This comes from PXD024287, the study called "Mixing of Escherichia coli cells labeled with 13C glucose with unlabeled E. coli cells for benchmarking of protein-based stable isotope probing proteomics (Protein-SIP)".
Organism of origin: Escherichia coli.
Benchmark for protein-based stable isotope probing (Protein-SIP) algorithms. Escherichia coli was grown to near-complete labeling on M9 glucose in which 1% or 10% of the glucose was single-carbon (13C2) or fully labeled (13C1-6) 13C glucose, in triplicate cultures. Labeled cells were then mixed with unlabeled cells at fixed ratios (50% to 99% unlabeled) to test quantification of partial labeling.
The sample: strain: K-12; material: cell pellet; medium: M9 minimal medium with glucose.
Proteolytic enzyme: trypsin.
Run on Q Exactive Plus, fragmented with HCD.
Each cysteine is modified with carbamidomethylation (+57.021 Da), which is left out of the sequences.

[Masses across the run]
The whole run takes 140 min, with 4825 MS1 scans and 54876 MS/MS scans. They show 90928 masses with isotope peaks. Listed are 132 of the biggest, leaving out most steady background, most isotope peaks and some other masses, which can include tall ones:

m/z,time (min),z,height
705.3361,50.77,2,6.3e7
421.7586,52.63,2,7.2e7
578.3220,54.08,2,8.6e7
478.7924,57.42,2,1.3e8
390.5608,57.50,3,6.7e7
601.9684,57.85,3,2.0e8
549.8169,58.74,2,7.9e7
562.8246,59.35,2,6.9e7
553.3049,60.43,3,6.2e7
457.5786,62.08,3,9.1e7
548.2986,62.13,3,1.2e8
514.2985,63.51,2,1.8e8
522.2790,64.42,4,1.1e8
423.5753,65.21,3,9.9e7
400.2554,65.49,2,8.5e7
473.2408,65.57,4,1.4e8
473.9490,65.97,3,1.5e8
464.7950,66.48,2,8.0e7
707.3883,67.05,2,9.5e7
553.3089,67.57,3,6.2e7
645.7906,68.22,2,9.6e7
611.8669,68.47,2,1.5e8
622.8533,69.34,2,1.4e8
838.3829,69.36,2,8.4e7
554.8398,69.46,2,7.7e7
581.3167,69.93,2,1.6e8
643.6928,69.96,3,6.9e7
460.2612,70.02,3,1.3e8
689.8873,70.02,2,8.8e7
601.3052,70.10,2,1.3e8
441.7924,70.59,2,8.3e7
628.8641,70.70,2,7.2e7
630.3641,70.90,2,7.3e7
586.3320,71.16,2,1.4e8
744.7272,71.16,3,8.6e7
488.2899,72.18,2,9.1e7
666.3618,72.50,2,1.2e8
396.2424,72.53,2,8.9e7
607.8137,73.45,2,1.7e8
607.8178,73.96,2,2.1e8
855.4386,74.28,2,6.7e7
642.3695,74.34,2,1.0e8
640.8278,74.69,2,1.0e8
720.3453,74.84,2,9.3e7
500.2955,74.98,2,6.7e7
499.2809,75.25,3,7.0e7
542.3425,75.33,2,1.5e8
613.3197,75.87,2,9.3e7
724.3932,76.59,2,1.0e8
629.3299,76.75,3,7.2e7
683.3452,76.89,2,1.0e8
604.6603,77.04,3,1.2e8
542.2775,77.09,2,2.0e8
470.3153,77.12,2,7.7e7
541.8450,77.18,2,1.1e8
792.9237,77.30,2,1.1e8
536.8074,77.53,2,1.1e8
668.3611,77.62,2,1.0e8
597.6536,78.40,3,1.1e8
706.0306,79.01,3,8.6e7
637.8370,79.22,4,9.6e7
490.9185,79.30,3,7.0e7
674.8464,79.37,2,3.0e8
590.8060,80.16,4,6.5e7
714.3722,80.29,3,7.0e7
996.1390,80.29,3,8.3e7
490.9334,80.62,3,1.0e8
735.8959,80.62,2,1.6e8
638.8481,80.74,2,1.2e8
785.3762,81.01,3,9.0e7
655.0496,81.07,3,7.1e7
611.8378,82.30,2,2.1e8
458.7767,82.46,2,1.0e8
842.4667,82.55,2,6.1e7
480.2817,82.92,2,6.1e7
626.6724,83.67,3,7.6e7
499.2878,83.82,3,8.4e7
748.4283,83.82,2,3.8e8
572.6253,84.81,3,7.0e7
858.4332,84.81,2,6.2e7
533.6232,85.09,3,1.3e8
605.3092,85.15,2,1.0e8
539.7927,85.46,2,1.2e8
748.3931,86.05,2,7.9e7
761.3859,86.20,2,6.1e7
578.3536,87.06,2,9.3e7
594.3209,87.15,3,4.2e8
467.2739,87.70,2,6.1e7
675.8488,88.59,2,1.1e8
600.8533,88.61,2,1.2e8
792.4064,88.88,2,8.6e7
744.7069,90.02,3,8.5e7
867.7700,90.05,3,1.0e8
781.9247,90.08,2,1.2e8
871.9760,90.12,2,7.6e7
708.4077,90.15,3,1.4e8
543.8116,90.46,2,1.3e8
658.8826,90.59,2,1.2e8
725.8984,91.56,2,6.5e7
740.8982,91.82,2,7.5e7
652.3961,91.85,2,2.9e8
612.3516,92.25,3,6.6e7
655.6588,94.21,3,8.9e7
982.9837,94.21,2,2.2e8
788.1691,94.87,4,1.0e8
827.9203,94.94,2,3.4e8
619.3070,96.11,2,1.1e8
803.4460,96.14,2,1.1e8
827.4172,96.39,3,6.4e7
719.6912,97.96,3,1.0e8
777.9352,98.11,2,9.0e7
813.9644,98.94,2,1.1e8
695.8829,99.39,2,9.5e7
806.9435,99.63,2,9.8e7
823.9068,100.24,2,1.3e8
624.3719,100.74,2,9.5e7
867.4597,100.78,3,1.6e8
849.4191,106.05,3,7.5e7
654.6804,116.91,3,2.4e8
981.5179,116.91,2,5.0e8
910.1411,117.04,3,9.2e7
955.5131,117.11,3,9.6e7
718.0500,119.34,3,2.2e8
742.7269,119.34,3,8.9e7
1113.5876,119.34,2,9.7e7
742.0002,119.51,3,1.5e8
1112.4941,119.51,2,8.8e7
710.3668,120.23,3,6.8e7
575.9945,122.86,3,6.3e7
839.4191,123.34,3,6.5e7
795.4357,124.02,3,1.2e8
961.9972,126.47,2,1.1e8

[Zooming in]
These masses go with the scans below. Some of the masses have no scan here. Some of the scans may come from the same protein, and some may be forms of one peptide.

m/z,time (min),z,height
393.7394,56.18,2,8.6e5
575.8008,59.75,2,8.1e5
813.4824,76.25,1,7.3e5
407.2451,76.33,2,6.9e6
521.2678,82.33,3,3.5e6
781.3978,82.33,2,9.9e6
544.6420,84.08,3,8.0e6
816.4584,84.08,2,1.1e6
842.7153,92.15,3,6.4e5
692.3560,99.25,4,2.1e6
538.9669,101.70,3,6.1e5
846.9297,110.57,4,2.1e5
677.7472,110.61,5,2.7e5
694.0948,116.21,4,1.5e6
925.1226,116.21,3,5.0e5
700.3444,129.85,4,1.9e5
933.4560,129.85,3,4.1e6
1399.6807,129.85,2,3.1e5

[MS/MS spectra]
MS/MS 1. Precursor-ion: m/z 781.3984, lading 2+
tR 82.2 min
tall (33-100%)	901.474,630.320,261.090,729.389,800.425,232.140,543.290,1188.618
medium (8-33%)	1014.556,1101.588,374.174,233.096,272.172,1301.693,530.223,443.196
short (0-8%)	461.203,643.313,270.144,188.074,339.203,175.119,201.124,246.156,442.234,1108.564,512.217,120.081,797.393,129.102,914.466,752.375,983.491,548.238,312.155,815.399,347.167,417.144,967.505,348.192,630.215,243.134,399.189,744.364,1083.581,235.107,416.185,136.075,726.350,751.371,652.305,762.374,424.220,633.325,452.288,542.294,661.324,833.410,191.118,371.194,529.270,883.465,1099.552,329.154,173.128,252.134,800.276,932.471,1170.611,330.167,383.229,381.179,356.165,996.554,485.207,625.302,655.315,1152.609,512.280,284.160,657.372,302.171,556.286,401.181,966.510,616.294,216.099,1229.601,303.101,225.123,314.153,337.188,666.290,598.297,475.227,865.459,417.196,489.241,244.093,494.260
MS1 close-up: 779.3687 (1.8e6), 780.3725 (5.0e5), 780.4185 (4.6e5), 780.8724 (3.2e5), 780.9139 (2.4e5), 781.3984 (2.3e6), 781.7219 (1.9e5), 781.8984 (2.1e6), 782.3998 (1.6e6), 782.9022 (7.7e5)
Best match: MELSSLTAVSPVDGR [99%]
Source protein: Adenylosuccinate lyase (purB, P0AB89)
Annotation:
y9+: 901.474
y6+: 630.320
b2+: 261.090
y7+: 729.389
y8+: 800.425
y2+: 232.140
y5+: 543.290
y12+: 1188.618
y10+: 1014.556
y11+: 1101.588
b3+: 374.174
a2+: 233.096
y13+: 1301.693
b5-H2O+: 530.223
b4-H2O+: 443.196
b4+: 461.203
b6-H2O+: 643.313
y1+: 175.119
internal LS: 201.124
y9-H2O++: 442.234
b9-H2O+: 914.466
b5+: 548.238
internal PVD: 312.155
b8-H2O+: 815.399
y3+: 347.167
internal EL: 243.134
internal SPVD: 399.189
b7-H2O+: 744.364
y11-H2O+: 1083.581
b7+: 762.374
a6+: 633.325
y11-H2O++: 542.294
b6+: 661.324
b8+: 833.410
y9-H2O+: 883.465
y3-H2O+: 329.154
internal LS-CO: 173.128
b9+: 932.471
y12-H2O+: 1170.611
internal ELS: 330.167
internal VSPV: 383.229
b3-H2O+: 356.165
y10-H2O+: 996.554
internal VSP: 284.160
internal SLT: 302.171
internal EL-H2O: 225.123
internal ELSS: 417.196

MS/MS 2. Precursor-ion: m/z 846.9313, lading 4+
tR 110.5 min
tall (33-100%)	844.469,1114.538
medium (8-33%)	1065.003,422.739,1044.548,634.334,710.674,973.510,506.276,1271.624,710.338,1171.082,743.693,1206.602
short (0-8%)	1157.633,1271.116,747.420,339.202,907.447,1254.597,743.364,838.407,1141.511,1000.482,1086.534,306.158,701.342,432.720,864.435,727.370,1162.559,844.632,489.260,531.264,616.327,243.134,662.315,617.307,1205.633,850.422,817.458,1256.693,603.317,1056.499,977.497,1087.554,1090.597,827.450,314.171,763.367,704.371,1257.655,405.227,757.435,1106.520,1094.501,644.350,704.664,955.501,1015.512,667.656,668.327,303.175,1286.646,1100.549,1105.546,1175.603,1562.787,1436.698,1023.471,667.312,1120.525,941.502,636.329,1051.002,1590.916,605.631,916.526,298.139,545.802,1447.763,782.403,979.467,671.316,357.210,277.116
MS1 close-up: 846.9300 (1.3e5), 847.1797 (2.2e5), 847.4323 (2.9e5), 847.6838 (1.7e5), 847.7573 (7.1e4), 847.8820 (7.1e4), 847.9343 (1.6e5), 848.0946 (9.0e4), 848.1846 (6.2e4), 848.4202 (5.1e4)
Best match: LEVNRDHLLDELDHNWEVLAEPIQTVMR [99%]
Source protein: Adenylosuccinate lyase (purB, P0AB89)
Annotation:
y7+: 844.469
b18++: 1114.538
b17++: 1065.003
y7++: 422.739
y9+: 1044.548
y5+: 634.334
b17+++ iso1: 710.674
y8+: 973.510
y4+: 506.276
b21++ iso1: 1271.624
b17+++: 710.338
b19++: 1171.082
b18+++ iso1: 743.693
b20++: 1206.602
y10+: 1157.633
b21++: 1271.116
y6+: 747.420
internal PIQ: 339.202
b15++: 907.447
b18+++: 743.364
b16++: 1000.482
y2+: 306.158
b7++: 432.720
b7+: 864.435
b6+: 727.370
b19-NH3++: 1162.559
b8++: 489.260
y5-H2O+: 616.327
b2+: 243.134
y5-NH3+: 617.307
b10+: 1205.633
b14++: 850.422
y11+: 1256.693
b10++: 603.317
b17-NH3++: 1056.499
b9+: 1090.597
y7-NH3+: 827.450
internal LAE: 314.171
y3+: 405.227
y8-H2O+: 955.501
b13+: 1562.787
internal AEP: 298.139
b9++: 545.802
b12+: 1447.763

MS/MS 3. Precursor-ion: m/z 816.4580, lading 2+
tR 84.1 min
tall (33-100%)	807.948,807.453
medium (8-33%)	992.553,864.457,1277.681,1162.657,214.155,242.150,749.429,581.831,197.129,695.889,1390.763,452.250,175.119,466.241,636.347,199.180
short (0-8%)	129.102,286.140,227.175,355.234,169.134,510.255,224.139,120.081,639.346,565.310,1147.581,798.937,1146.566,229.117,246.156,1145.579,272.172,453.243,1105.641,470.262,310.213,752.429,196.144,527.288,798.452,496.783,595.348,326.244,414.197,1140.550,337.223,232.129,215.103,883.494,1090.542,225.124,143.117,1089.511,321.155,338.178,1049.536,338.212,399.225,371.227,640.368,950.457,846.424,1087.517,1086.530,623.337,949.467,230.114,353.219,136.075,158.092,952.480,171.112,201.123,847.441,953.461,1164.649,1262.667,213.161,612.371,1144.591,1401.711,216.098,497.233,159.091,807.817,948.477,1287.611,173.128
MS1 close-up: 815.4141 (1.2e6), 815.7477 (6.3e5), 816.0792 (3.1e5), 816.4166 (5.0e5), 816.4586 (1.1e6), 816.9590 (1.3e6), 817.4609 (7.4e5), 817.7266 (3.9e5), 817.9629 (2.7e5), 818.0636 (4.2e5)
Best match: QLIDGIKDLAVQYR [99%]
Source protein: Adenylosuccinate lyase (purB, P0AB89)
Annotation:
prec-NH3++: 807.948
prec-H2O++: 807.453
y8+: 992.553
y7+: 864.457
y11+: 1277.681
y10+: 1162.657
a2+: 214.155
b2+: 242.150
y6+: 749.429
y10++: 581.831
y12++: 695.889
y12+: 1390.763
b4-H2O+: 452.250
y1+: 175.119
y3+: 466.241
y5+: 636.347
internal LI-CO: 199.180
internal IDG: 286.140
internal LI: 227.175
b3+: 355.234
b5-NH3+: 510.255
b2-H2O+: 224.139
y11++: 639.346
y4+: 565.310
internal ID: 229.117
y9+: 1105.641
b4+: 470.262
y13++: 752.429
b5+: 527.288
y8++: 496.783
b3-H2O+: 337.223
b8+: 883.494
b2-NH3+: 225.124
internal GI-CO: 143.117
y2-NH3+: 321.155
y2+: 338.178
b3-NH3+: 338.212
internal LIDG: 399.225
b6+: 640.368
b6-NH3+: 623.337
imm(Y): 136.075
y1-NH3+: 158.092
internal GI: 171.112
internal ID-CO: 201.123
y7-NH3+: 847.441
a6+: 612.371

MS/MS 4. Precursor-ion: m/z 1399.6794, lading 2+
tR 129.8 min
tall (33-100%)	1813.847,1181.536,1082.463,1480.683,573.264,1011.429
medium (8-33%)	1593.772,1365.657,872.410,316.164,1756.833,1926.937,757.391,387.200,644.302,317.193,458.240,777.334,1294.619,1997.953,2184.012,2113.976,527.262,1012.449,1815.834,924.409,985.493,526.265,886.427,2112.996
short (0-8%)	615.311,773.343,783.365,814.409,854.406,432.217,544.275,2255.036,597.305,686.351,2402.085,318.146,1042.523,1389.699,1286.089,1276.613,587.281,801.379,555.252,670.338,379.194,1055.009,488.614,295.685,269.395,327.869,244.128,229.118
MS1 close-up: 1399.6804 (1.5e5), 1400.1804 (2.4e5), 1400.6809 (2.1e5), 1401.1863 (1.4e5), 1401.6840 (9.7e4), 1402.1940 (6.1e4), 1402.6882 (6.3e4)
Best match: EVPAFAADAIGYLDAIVASFSEEDAAR [99%]
Source protein: Adenylosuccinate lyase (purB, P0AB89)
Annotation:
y17+: 1813.847
y11+: 1181.536
y10+: 1082.463
y14+: 1480.683
internal PAFAAD: 573.264
y9+: 1011.429
y15+: 1593.772
y13+: 1365.657
b9+: 872.410
internal PAF: 316.164
y16+: 1756.833
y18+: 1926.937
internal PAFA: 387.200
y3+: 317.193
internal PAFAA: 458.240
y7+: 777.334
y12+: 1294.619
y19+: 1997.953
y21+: 2184.012
y8+: 924.409
b10+: 985.493
b5-H2O+: 526.265
y20+: 2112.996
b6+: 615.311
b8-H2O+: 783.365
b9-H2O+: 854.406
y4+: 432.217
b5+: 544.275
b6-H2O+: 597.305
b7+: 686.351
b11+: 1042.523
y12-H2O+: 1276.613
b8+: 801.379
b4-H2O+: 379.194
b2+: 229.118

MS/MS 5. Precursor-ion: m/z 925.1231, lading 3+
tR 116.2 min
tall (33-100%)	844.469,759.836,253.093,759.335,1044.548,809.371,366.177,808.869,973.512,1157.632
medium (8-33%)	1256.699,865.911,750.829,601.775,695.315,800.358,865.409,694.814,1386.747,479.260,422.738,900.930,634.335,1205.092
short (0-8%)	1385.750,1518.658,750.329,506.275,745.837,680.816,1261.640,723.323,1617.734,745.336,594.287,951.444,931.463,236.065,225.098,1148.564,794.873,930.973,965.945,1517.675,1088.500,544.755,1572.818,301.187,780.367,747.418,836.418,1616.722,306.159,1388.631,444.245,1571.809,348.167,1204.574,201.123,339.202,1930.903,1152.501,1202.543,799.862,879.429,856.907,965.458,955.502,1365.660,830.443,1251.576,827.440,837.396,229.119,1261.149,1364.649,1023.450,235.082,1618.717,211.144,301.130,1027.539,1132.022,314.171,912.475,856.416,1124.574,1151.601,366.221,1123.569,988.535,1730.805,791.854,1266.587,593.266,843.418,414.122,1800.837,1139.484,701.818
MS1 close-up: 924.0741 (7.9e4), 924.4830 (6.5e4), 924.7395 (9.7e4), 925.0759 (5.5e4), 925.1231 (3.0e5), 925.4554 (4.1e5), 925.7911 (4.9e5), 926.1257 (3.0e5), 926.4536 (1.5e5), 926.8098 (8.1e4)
Relative to scan 2, the neutral mass is about 611.35 Da lighter. Shared peaks include that scan's y5+, y6+, y7+, y7++, y8+, y9+, y10+ and y11+. Moved by the same mass: scan 2's b7+ to 253.093 (b2+ here), b9+ to 479.260 (b4+ here), b10+ to 594.287 (b5+ here), b12+ to 836.418 (b7+ here), b13+ to 951.444 (b8+ here).
Best match: DHLLDELDHNWEVLAEPIQTVMR [99%]
Source protein: Adenylosuccinate lyase (purB, P0AB89)
Annotation:
y7+: 844.469
b12++ iso1: 759.836
b2+: 253.093
b12++: 759.335
y9+: 1044.548
b13++ iso1: 809.371
b3+: 366.177
b13++: 808.869
y8+: 973.512
y10+: 1157.632
y11+: 1256.699
b14++ iso1: 865.911
b12-NH3++: 750.829
b10++: 601.775
b11++ iso1: 695.315
b13-NH3++: 800.358
b14++: 865.409
b11++: 694.814
y12+ iso1: 1386.747
b4+: 479.260
y7++: 422.738
b15++: 900.930
y5+: 634.335
y12+: 1385.750
b12-H2O++: 750.329
y4+: 506.275
y21++ iso1: 1261.640
b6+: 723.323
b13+ iso1: 1617.734
b5+: 594.287
b8+: 951.444
a2+: 225.098
b12+: 1517.675
b9+: 1088.500
b9++: 544.755
y13+ iso1: 1572.818
y6+: 747.418
b7+: 836.418
b13+: 1616.722
y2+: 306.159
b11+: 1388.631
y13+: 1571.809
b3-H2O+: 348.167
internal TV: 201.123
internal PIQ: 339.202
b10+: 1202.543
b13-H2O++: 799.862
b16++: 965.458
y8-H2O+: 955.502
y7-NH3+: 827.440
internal LD: 229.119
y21++: 1261.149
b2-H2O+: 235.082
internal PI: 211.144
internal NW: 301.130
internal LAE: 314.171
b10-NH3++: 593.266
b15+: 1800.837

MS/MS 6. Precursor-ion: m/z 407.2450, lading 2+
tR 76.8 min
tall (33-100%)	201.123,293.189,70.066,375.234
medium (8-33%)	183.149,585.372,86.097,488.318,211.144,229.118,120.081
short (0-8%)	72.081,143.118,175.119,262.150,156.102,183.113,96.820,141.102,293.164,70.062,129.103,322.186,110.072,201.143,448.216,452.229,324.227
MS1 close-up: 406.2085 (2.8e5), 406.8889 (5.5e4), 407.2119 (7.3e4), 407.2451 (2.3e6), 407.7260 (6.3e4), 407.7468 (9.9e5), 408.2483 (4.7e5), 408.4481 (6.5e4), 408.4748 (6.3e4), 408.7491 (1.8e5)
Best match: DIPLLSR [99%]
Source protein: Adenylosuccinate lyase (purB, P0AB89)
Annotation:
a2+: 201.123
y5++: 293.189
imm(P): 70.066
y3+: 375.234
internal IP-CO: 183.149
y5+: 585.372
imm(L/I): 86.097
y4+: 488.318
internal IP: 211.144
b2+: 229.118
y1+: 175.119
y2+: 262.150
internal IPL: 324.227

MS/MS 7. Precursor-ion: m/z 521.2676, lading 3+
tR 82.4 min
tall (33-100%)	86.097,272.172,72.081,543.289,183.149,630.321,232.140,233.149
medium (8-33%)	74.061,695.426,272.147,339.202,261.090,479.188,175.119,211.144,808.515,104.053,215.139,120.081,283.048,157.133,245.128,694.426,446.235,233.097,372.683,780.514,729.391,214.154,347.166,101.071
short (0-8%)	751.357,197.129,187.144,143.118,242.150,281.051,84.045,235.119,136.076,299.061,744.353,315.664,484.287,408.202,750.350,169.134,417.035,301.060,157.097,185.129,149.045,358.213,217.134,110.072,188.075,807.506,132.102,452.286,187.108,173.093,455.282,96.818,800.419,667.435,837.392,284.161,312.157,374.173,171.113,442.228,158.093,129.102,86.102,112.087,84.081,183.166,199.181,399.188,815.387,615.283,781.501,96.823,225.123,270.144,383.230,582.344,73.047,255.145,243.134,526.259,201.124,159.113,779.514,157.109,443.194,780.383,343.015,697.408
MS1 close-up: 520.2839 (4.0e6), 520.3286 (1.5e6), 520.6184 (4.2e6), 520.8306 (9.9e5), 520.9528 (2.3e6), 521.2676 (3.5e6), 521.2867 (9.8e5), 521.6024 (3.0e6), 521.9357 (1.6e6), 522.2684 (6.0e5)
The same neutral mass as scan 1, in a different charge state and at about the same time. Recurring here: scan 1's b3+, y1+, y2+, y3+, y5+, y6+, y7+ and y8+.
Best match: MELSSLTAVSPVDGR [99%]
Source protein: Adenylosuccinate lyase (purB, P0AB89)
Annotation:
imm(L/I): 86.097
imm(V): 72.081
y5+: 543.289
y6+: 630.321
y2+: 232.140
imm(T): 74.061
y5++: 272.147
b2+: 261.090
y1+: 175.119
imm(M): 104.053
internal LT: 215.139
y4+: 446.235
a2+: 233.097
y7+: 729.391
y3+: 347.166
internal PV: 197.129
internal LT-CO: 187.144
internal AV-CO: 143.118
imm(E-H2O): 84.045
b7-H2O+: 744.353
y6++: 315.664
internal PV-CO: 169.134
internal VS: 187.108
internal TA: 173.093
y8+: 800.419
internal VSP: 284.161
internal PVD: 312.157
b3+: 374.173
internal AV: 171.113
y1-NH3+: 158.093
imm(R-NH3): 112.087
internal SPVD: 399.188
internal EL-H2O: 225.123
internal VSPV: 383.230
internal EL: 243.134
y5-NH3+: 526.259
internal LS: 201.124
internal VS-CO: 159.113
y1-H2O+: 157.109
b4-H2O+: 443.194

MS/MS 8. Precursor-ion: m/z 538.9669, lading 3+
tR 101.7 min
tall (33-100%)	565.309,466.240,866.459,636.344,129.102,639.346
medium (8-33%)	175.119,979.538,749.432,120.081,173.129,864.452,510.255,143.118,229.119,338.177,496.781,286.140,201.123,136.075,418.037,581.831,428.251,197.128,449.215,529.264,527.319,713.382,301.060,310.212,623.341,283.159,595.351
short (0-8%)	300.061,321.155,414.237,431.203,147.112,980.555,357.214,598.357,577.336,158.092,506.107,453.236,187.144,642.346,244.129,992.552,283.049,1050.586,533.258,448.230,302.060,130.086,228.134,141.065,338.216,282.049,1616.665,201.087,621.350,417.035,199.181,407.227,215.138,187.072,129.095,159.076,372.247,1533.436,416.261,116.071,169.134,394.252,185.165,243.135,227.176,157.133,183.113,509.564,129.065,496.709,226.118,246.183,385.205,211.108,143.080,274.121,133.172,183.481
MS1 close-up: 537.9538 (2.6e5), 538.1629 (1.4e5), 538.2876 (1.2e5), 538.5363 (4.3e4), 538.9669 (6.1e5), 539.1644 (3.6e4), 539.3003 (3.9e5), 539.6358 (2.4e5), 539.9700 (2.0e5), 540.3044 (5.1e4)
Against scan 3, this peptide measures about 17.02 Da lighter. The peaks in common include that scan's y4+, y5+, y6+, y7+, y8+, y8++, y10++ and y11++. Shifted by that mass: that scan's b4+ to 453.236, b5+ to 510.255, b6+ to 623.341, b8+ to 866.459.
Best match: [-17.0265]-QLIDGIKDLAVQYR [99%]
Source protein: Adenylosuccinate lyase (purB, P0AB89)
Annotation:
y4+: 565.309
y3+: 466.240
b8+: 866.459
y5+: 636.344
y11++: 639.346
y1+: 175.119
b9+: 979.538
y6+: 749.432
y7+: 864.452
b5+: 510.255
internal ID: 229.119
y2+: 338.177
y8++: 496.781
internal IDG: 286.140
internal ID-CO: 201.123
imm(Y): 136.075
y10++: 581.831
internal KDLA: 428.251
a2+: 197.128
y3-NH3+: 449.215
a3+: 310.212
b6+: 623.341
y4++: 283.159
y2-NH3+: 321.155
internal DGIK: 414.237
internal IKD: 357.214
y1-NH3+: 158.092
b4+: 453.236
internal KD: 244.129
y8+: 992.552
b10+: 1050.586
y3-H2O+: 448.230
internal VQ: 228.134
internal LI-CO: 199.181
internal LI: 227.176

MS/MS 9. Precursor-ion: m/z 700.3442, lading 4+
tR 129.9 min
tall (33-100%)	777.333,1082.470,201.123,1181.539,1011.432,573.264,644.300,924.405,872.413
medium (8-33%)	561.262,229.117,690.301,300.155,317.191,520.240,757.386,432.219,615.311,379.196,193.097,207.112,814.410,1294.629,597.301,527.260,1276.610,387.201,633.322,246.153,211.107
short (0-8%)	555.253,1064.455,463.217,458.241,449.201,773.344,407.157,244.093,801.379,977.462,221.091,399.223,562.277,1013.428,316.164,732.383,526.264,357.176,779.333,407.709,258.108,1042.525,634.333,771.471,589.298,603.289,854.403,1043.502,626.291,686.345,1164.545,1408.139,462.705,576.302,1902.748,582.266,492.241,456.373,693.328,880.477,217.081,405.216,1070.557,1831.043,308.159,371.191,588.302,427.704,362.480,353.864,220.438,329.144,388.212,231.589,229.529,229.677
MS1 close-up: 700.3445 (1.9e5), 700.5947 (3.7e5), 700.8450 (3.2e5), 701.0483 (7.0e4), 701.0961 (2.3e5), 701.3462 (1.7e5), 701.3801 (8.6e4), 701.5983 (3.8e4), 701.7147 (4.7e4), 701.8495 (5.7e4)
The same neutral mass as scan 4, in a different charge state and at about the same time. Shared peaks include that scan's y3+, y4+, y7+, y8+, y9+, y10+, y11+ and y12+.
Best match: EVPAFAADAIGYLDAIVASFSEEDAAR [99%]
Source protein: Adenylosuccinate lyase (purB, P0AB89)
Annotation:
y7+: 777.333
y10+: 1082.470
a2+: 201.123
y11+: 1181.539
y9+: 1011.432
internal PAFAAD: 573.264
y8+: 924.405
b9+: 872.413
y5+: 561.262
b2+: 229.117
y6+: 690.301
internal DAI: 300.155
y3+: 317.191
y4+: 432.219
b6+: 615.311
b4-H2O+: 379.196
internal GY-CO: 193.097
y12+: 1294.629
b6-H2O+: 597.301
y12-H2O+: 1276.610
internal PAFA: 387.201
y2+: 246.153
b2-H2O+: 211.107
y10-H2O+: 1064.455
internal YLDA: 463.217
internal PAFAA: 458.241
internal GYLD: 449.201
b8+: 801.379
internal GY: 221.091
internal DAIV: 399.223
internal PAF: 316.164
b5-H2O+: 526.264
internal DAIG: 357.176
internal AAD: 258.108
b11+: 1042.525
b9-H2O+: 854.403
b7+: 686.345
y8++: 462.705
y11-H2O++: 582.266
internal SE: 217.081
b3-H2O+: 308.159
internal ADAI: 371.191
internal AADA: 329.144

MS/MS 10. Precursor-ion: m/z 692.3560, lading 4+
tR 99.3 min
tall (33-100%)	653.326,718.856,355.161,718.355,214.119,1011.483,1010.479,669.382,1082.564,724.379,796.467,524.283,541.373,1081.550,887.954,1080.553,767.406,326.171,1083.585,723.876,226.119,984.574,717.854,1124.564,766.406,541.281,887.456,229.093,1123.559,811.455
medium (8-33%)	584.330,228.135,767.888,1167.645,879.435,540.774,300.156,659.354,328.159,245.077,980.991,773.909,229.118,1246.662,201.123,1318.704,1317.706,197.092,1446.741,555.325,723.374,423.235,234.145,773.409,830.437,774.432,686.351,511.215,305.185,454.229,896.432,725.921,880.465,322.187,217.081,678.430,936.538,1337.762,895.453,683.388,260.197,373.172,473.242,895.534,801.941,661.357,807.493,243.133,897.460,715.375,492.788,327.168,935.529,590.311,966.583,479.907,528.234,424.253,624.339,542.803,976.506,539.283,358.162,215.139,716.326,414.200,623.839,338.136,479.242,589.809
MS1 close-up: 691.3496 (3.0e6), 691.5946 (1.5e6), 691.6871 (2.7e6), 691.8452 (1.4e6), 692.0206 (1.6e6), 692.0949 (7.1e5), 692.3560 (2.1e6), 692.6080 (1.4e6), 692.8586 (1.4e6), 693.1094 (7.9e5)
Best match: VNPIDFENSEGNLGLSNAVLQHLASK [99%]
Source protein: Adenylosuccinate lyase (purB, P0AB89)
Annotation:
b2+: 214.119
y13++: 669.382
y7+: 796.467
y16++: 811.455
y11++: 584.330
y11+: 1167.645
y4-NH3++: 201.123
b2-NH3+: 197.092
y5+: 555.325
y2+: 234.145
y15-NH3++: 774.432
b6+: 686.351
y3+: 305.185
y14++: 725.921
y13+: 1337.762
y6+: 683.388
y8+: 895.534
y9+: 966.583
b4+: 424.253
y19++: 976.506
b5+: 539.283

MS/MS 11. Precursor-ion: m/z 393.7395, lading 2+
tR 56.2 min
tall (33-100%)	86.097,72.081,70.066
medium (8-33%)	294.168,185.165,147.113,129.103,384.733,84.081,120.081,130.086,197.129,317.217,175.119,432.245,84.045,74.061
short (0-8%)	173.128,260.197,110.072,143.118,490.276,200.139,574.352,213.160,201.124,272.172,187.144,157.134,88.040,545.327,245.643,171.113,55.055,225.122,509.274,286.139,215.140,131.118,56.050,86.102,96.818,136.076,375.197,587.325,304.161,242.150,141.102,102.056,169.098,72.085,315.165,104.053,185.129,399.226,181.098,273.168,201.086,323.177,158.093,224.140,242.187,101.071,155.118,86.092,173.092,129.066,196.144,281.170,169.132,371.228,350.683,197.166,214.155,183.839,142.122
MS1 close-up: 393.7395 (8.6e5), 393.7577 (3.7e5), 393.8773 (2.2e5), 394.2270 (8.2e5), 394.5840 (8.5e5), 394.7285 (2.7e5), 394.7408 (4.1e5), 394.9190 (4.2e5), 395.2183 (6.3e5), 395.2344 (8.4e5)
Compared with scan 3, the neutral mass is about 845.44 Da lighter. Recurring here: scan 3's b2+. Shifted by that mass: scan 3's y8+ to 147.113 (y1+ here), y9+ to 260.197 (y2+ here), y10+ to 317.217 (y3+ here), y11+ to 432.245 (y4+ here), y12+ to 545.327 (y5+ here).
Best match: QLIDGIK [99%]
Source protein: Adenylosuccinate lyase (purB, P0AB89)
Annotation:
imm(L/I): 86.097
y1+: 147.113
y1-H2O+: 129.103
prec-H2O++: 384.733
imm(K-NH3): 84.081
y1-NH3+: 130.086
y3+: 317.217
y4+: 432.245
imm(Q-NH3): 84.045
y2+: 260.197
imm(D): 88.040
y5+: 545.327
b2-NH3+: 225.122
b5-H2O+: 509.274
internal IDG: 286.139
b2+: 242.150
internal LIDG: 399.226
y5++: 273.168
b2-H2O+: 224.140
y2-H2O+: 242.187
a1+: 101.071
a2+: 214.155

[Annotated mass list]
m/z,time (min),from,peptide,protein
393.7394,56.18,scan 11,QLIDGIK,purB
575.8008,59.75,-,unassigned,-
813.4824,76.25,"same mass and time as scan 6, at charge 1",DIPLLSR,purB
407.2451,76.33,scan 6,DIPLLSR,purB
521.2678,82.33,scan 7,MELSSLTAVSPVDGR,purB
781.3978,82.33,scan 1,MELSSLTAVSPVDGR,purB
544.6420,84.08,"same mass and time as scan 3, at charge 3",QLIDGIKDLAVQYR,purB
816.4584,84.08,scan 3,QLIDGIKDLAVQYR,purB
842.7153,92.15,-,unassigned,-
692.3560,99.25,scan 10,VNPIDFENSEGNLGLSNAVLQHLASK,purB
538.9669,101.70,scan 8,[-17.0265]-QLIDGIKDLAVQYR,purB
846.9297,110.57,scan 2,LEVNRDHLLDELDHNWEVLAEPIQTVMR,purB
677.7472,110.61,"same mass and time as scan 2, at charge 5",LEVNRDHLLDELDHNWEVLAEPIQTVMR,purB
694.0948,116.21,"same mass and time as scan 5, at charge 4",DHLLDELDHNWEVLAEPIQTVMR,purB
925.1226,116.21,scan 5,DHLLDELDHNWEVLAEPIQTVMR,purB
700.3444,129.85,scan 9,EVPAFAADAIGYLDAIVASFSEEDAAR,purB
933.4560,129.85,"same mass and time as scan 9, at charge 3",EVPAFAADAIGYLDAIVASFSEEDAAR,purB
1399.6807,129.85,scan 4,EVPAFAADAIGYLDAIVASFSEEDAAR,purB

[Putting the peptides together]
- Scans 1, 2, 3, 4, 5, 6, 7, 8, 9, 10 and 11: 8 peptides of Adenylosuccinate lyase (purB, P0AB89). These scans cover residues 1-15, 55-81, 149-169, 302-327 and 367-394 of its 456 residues.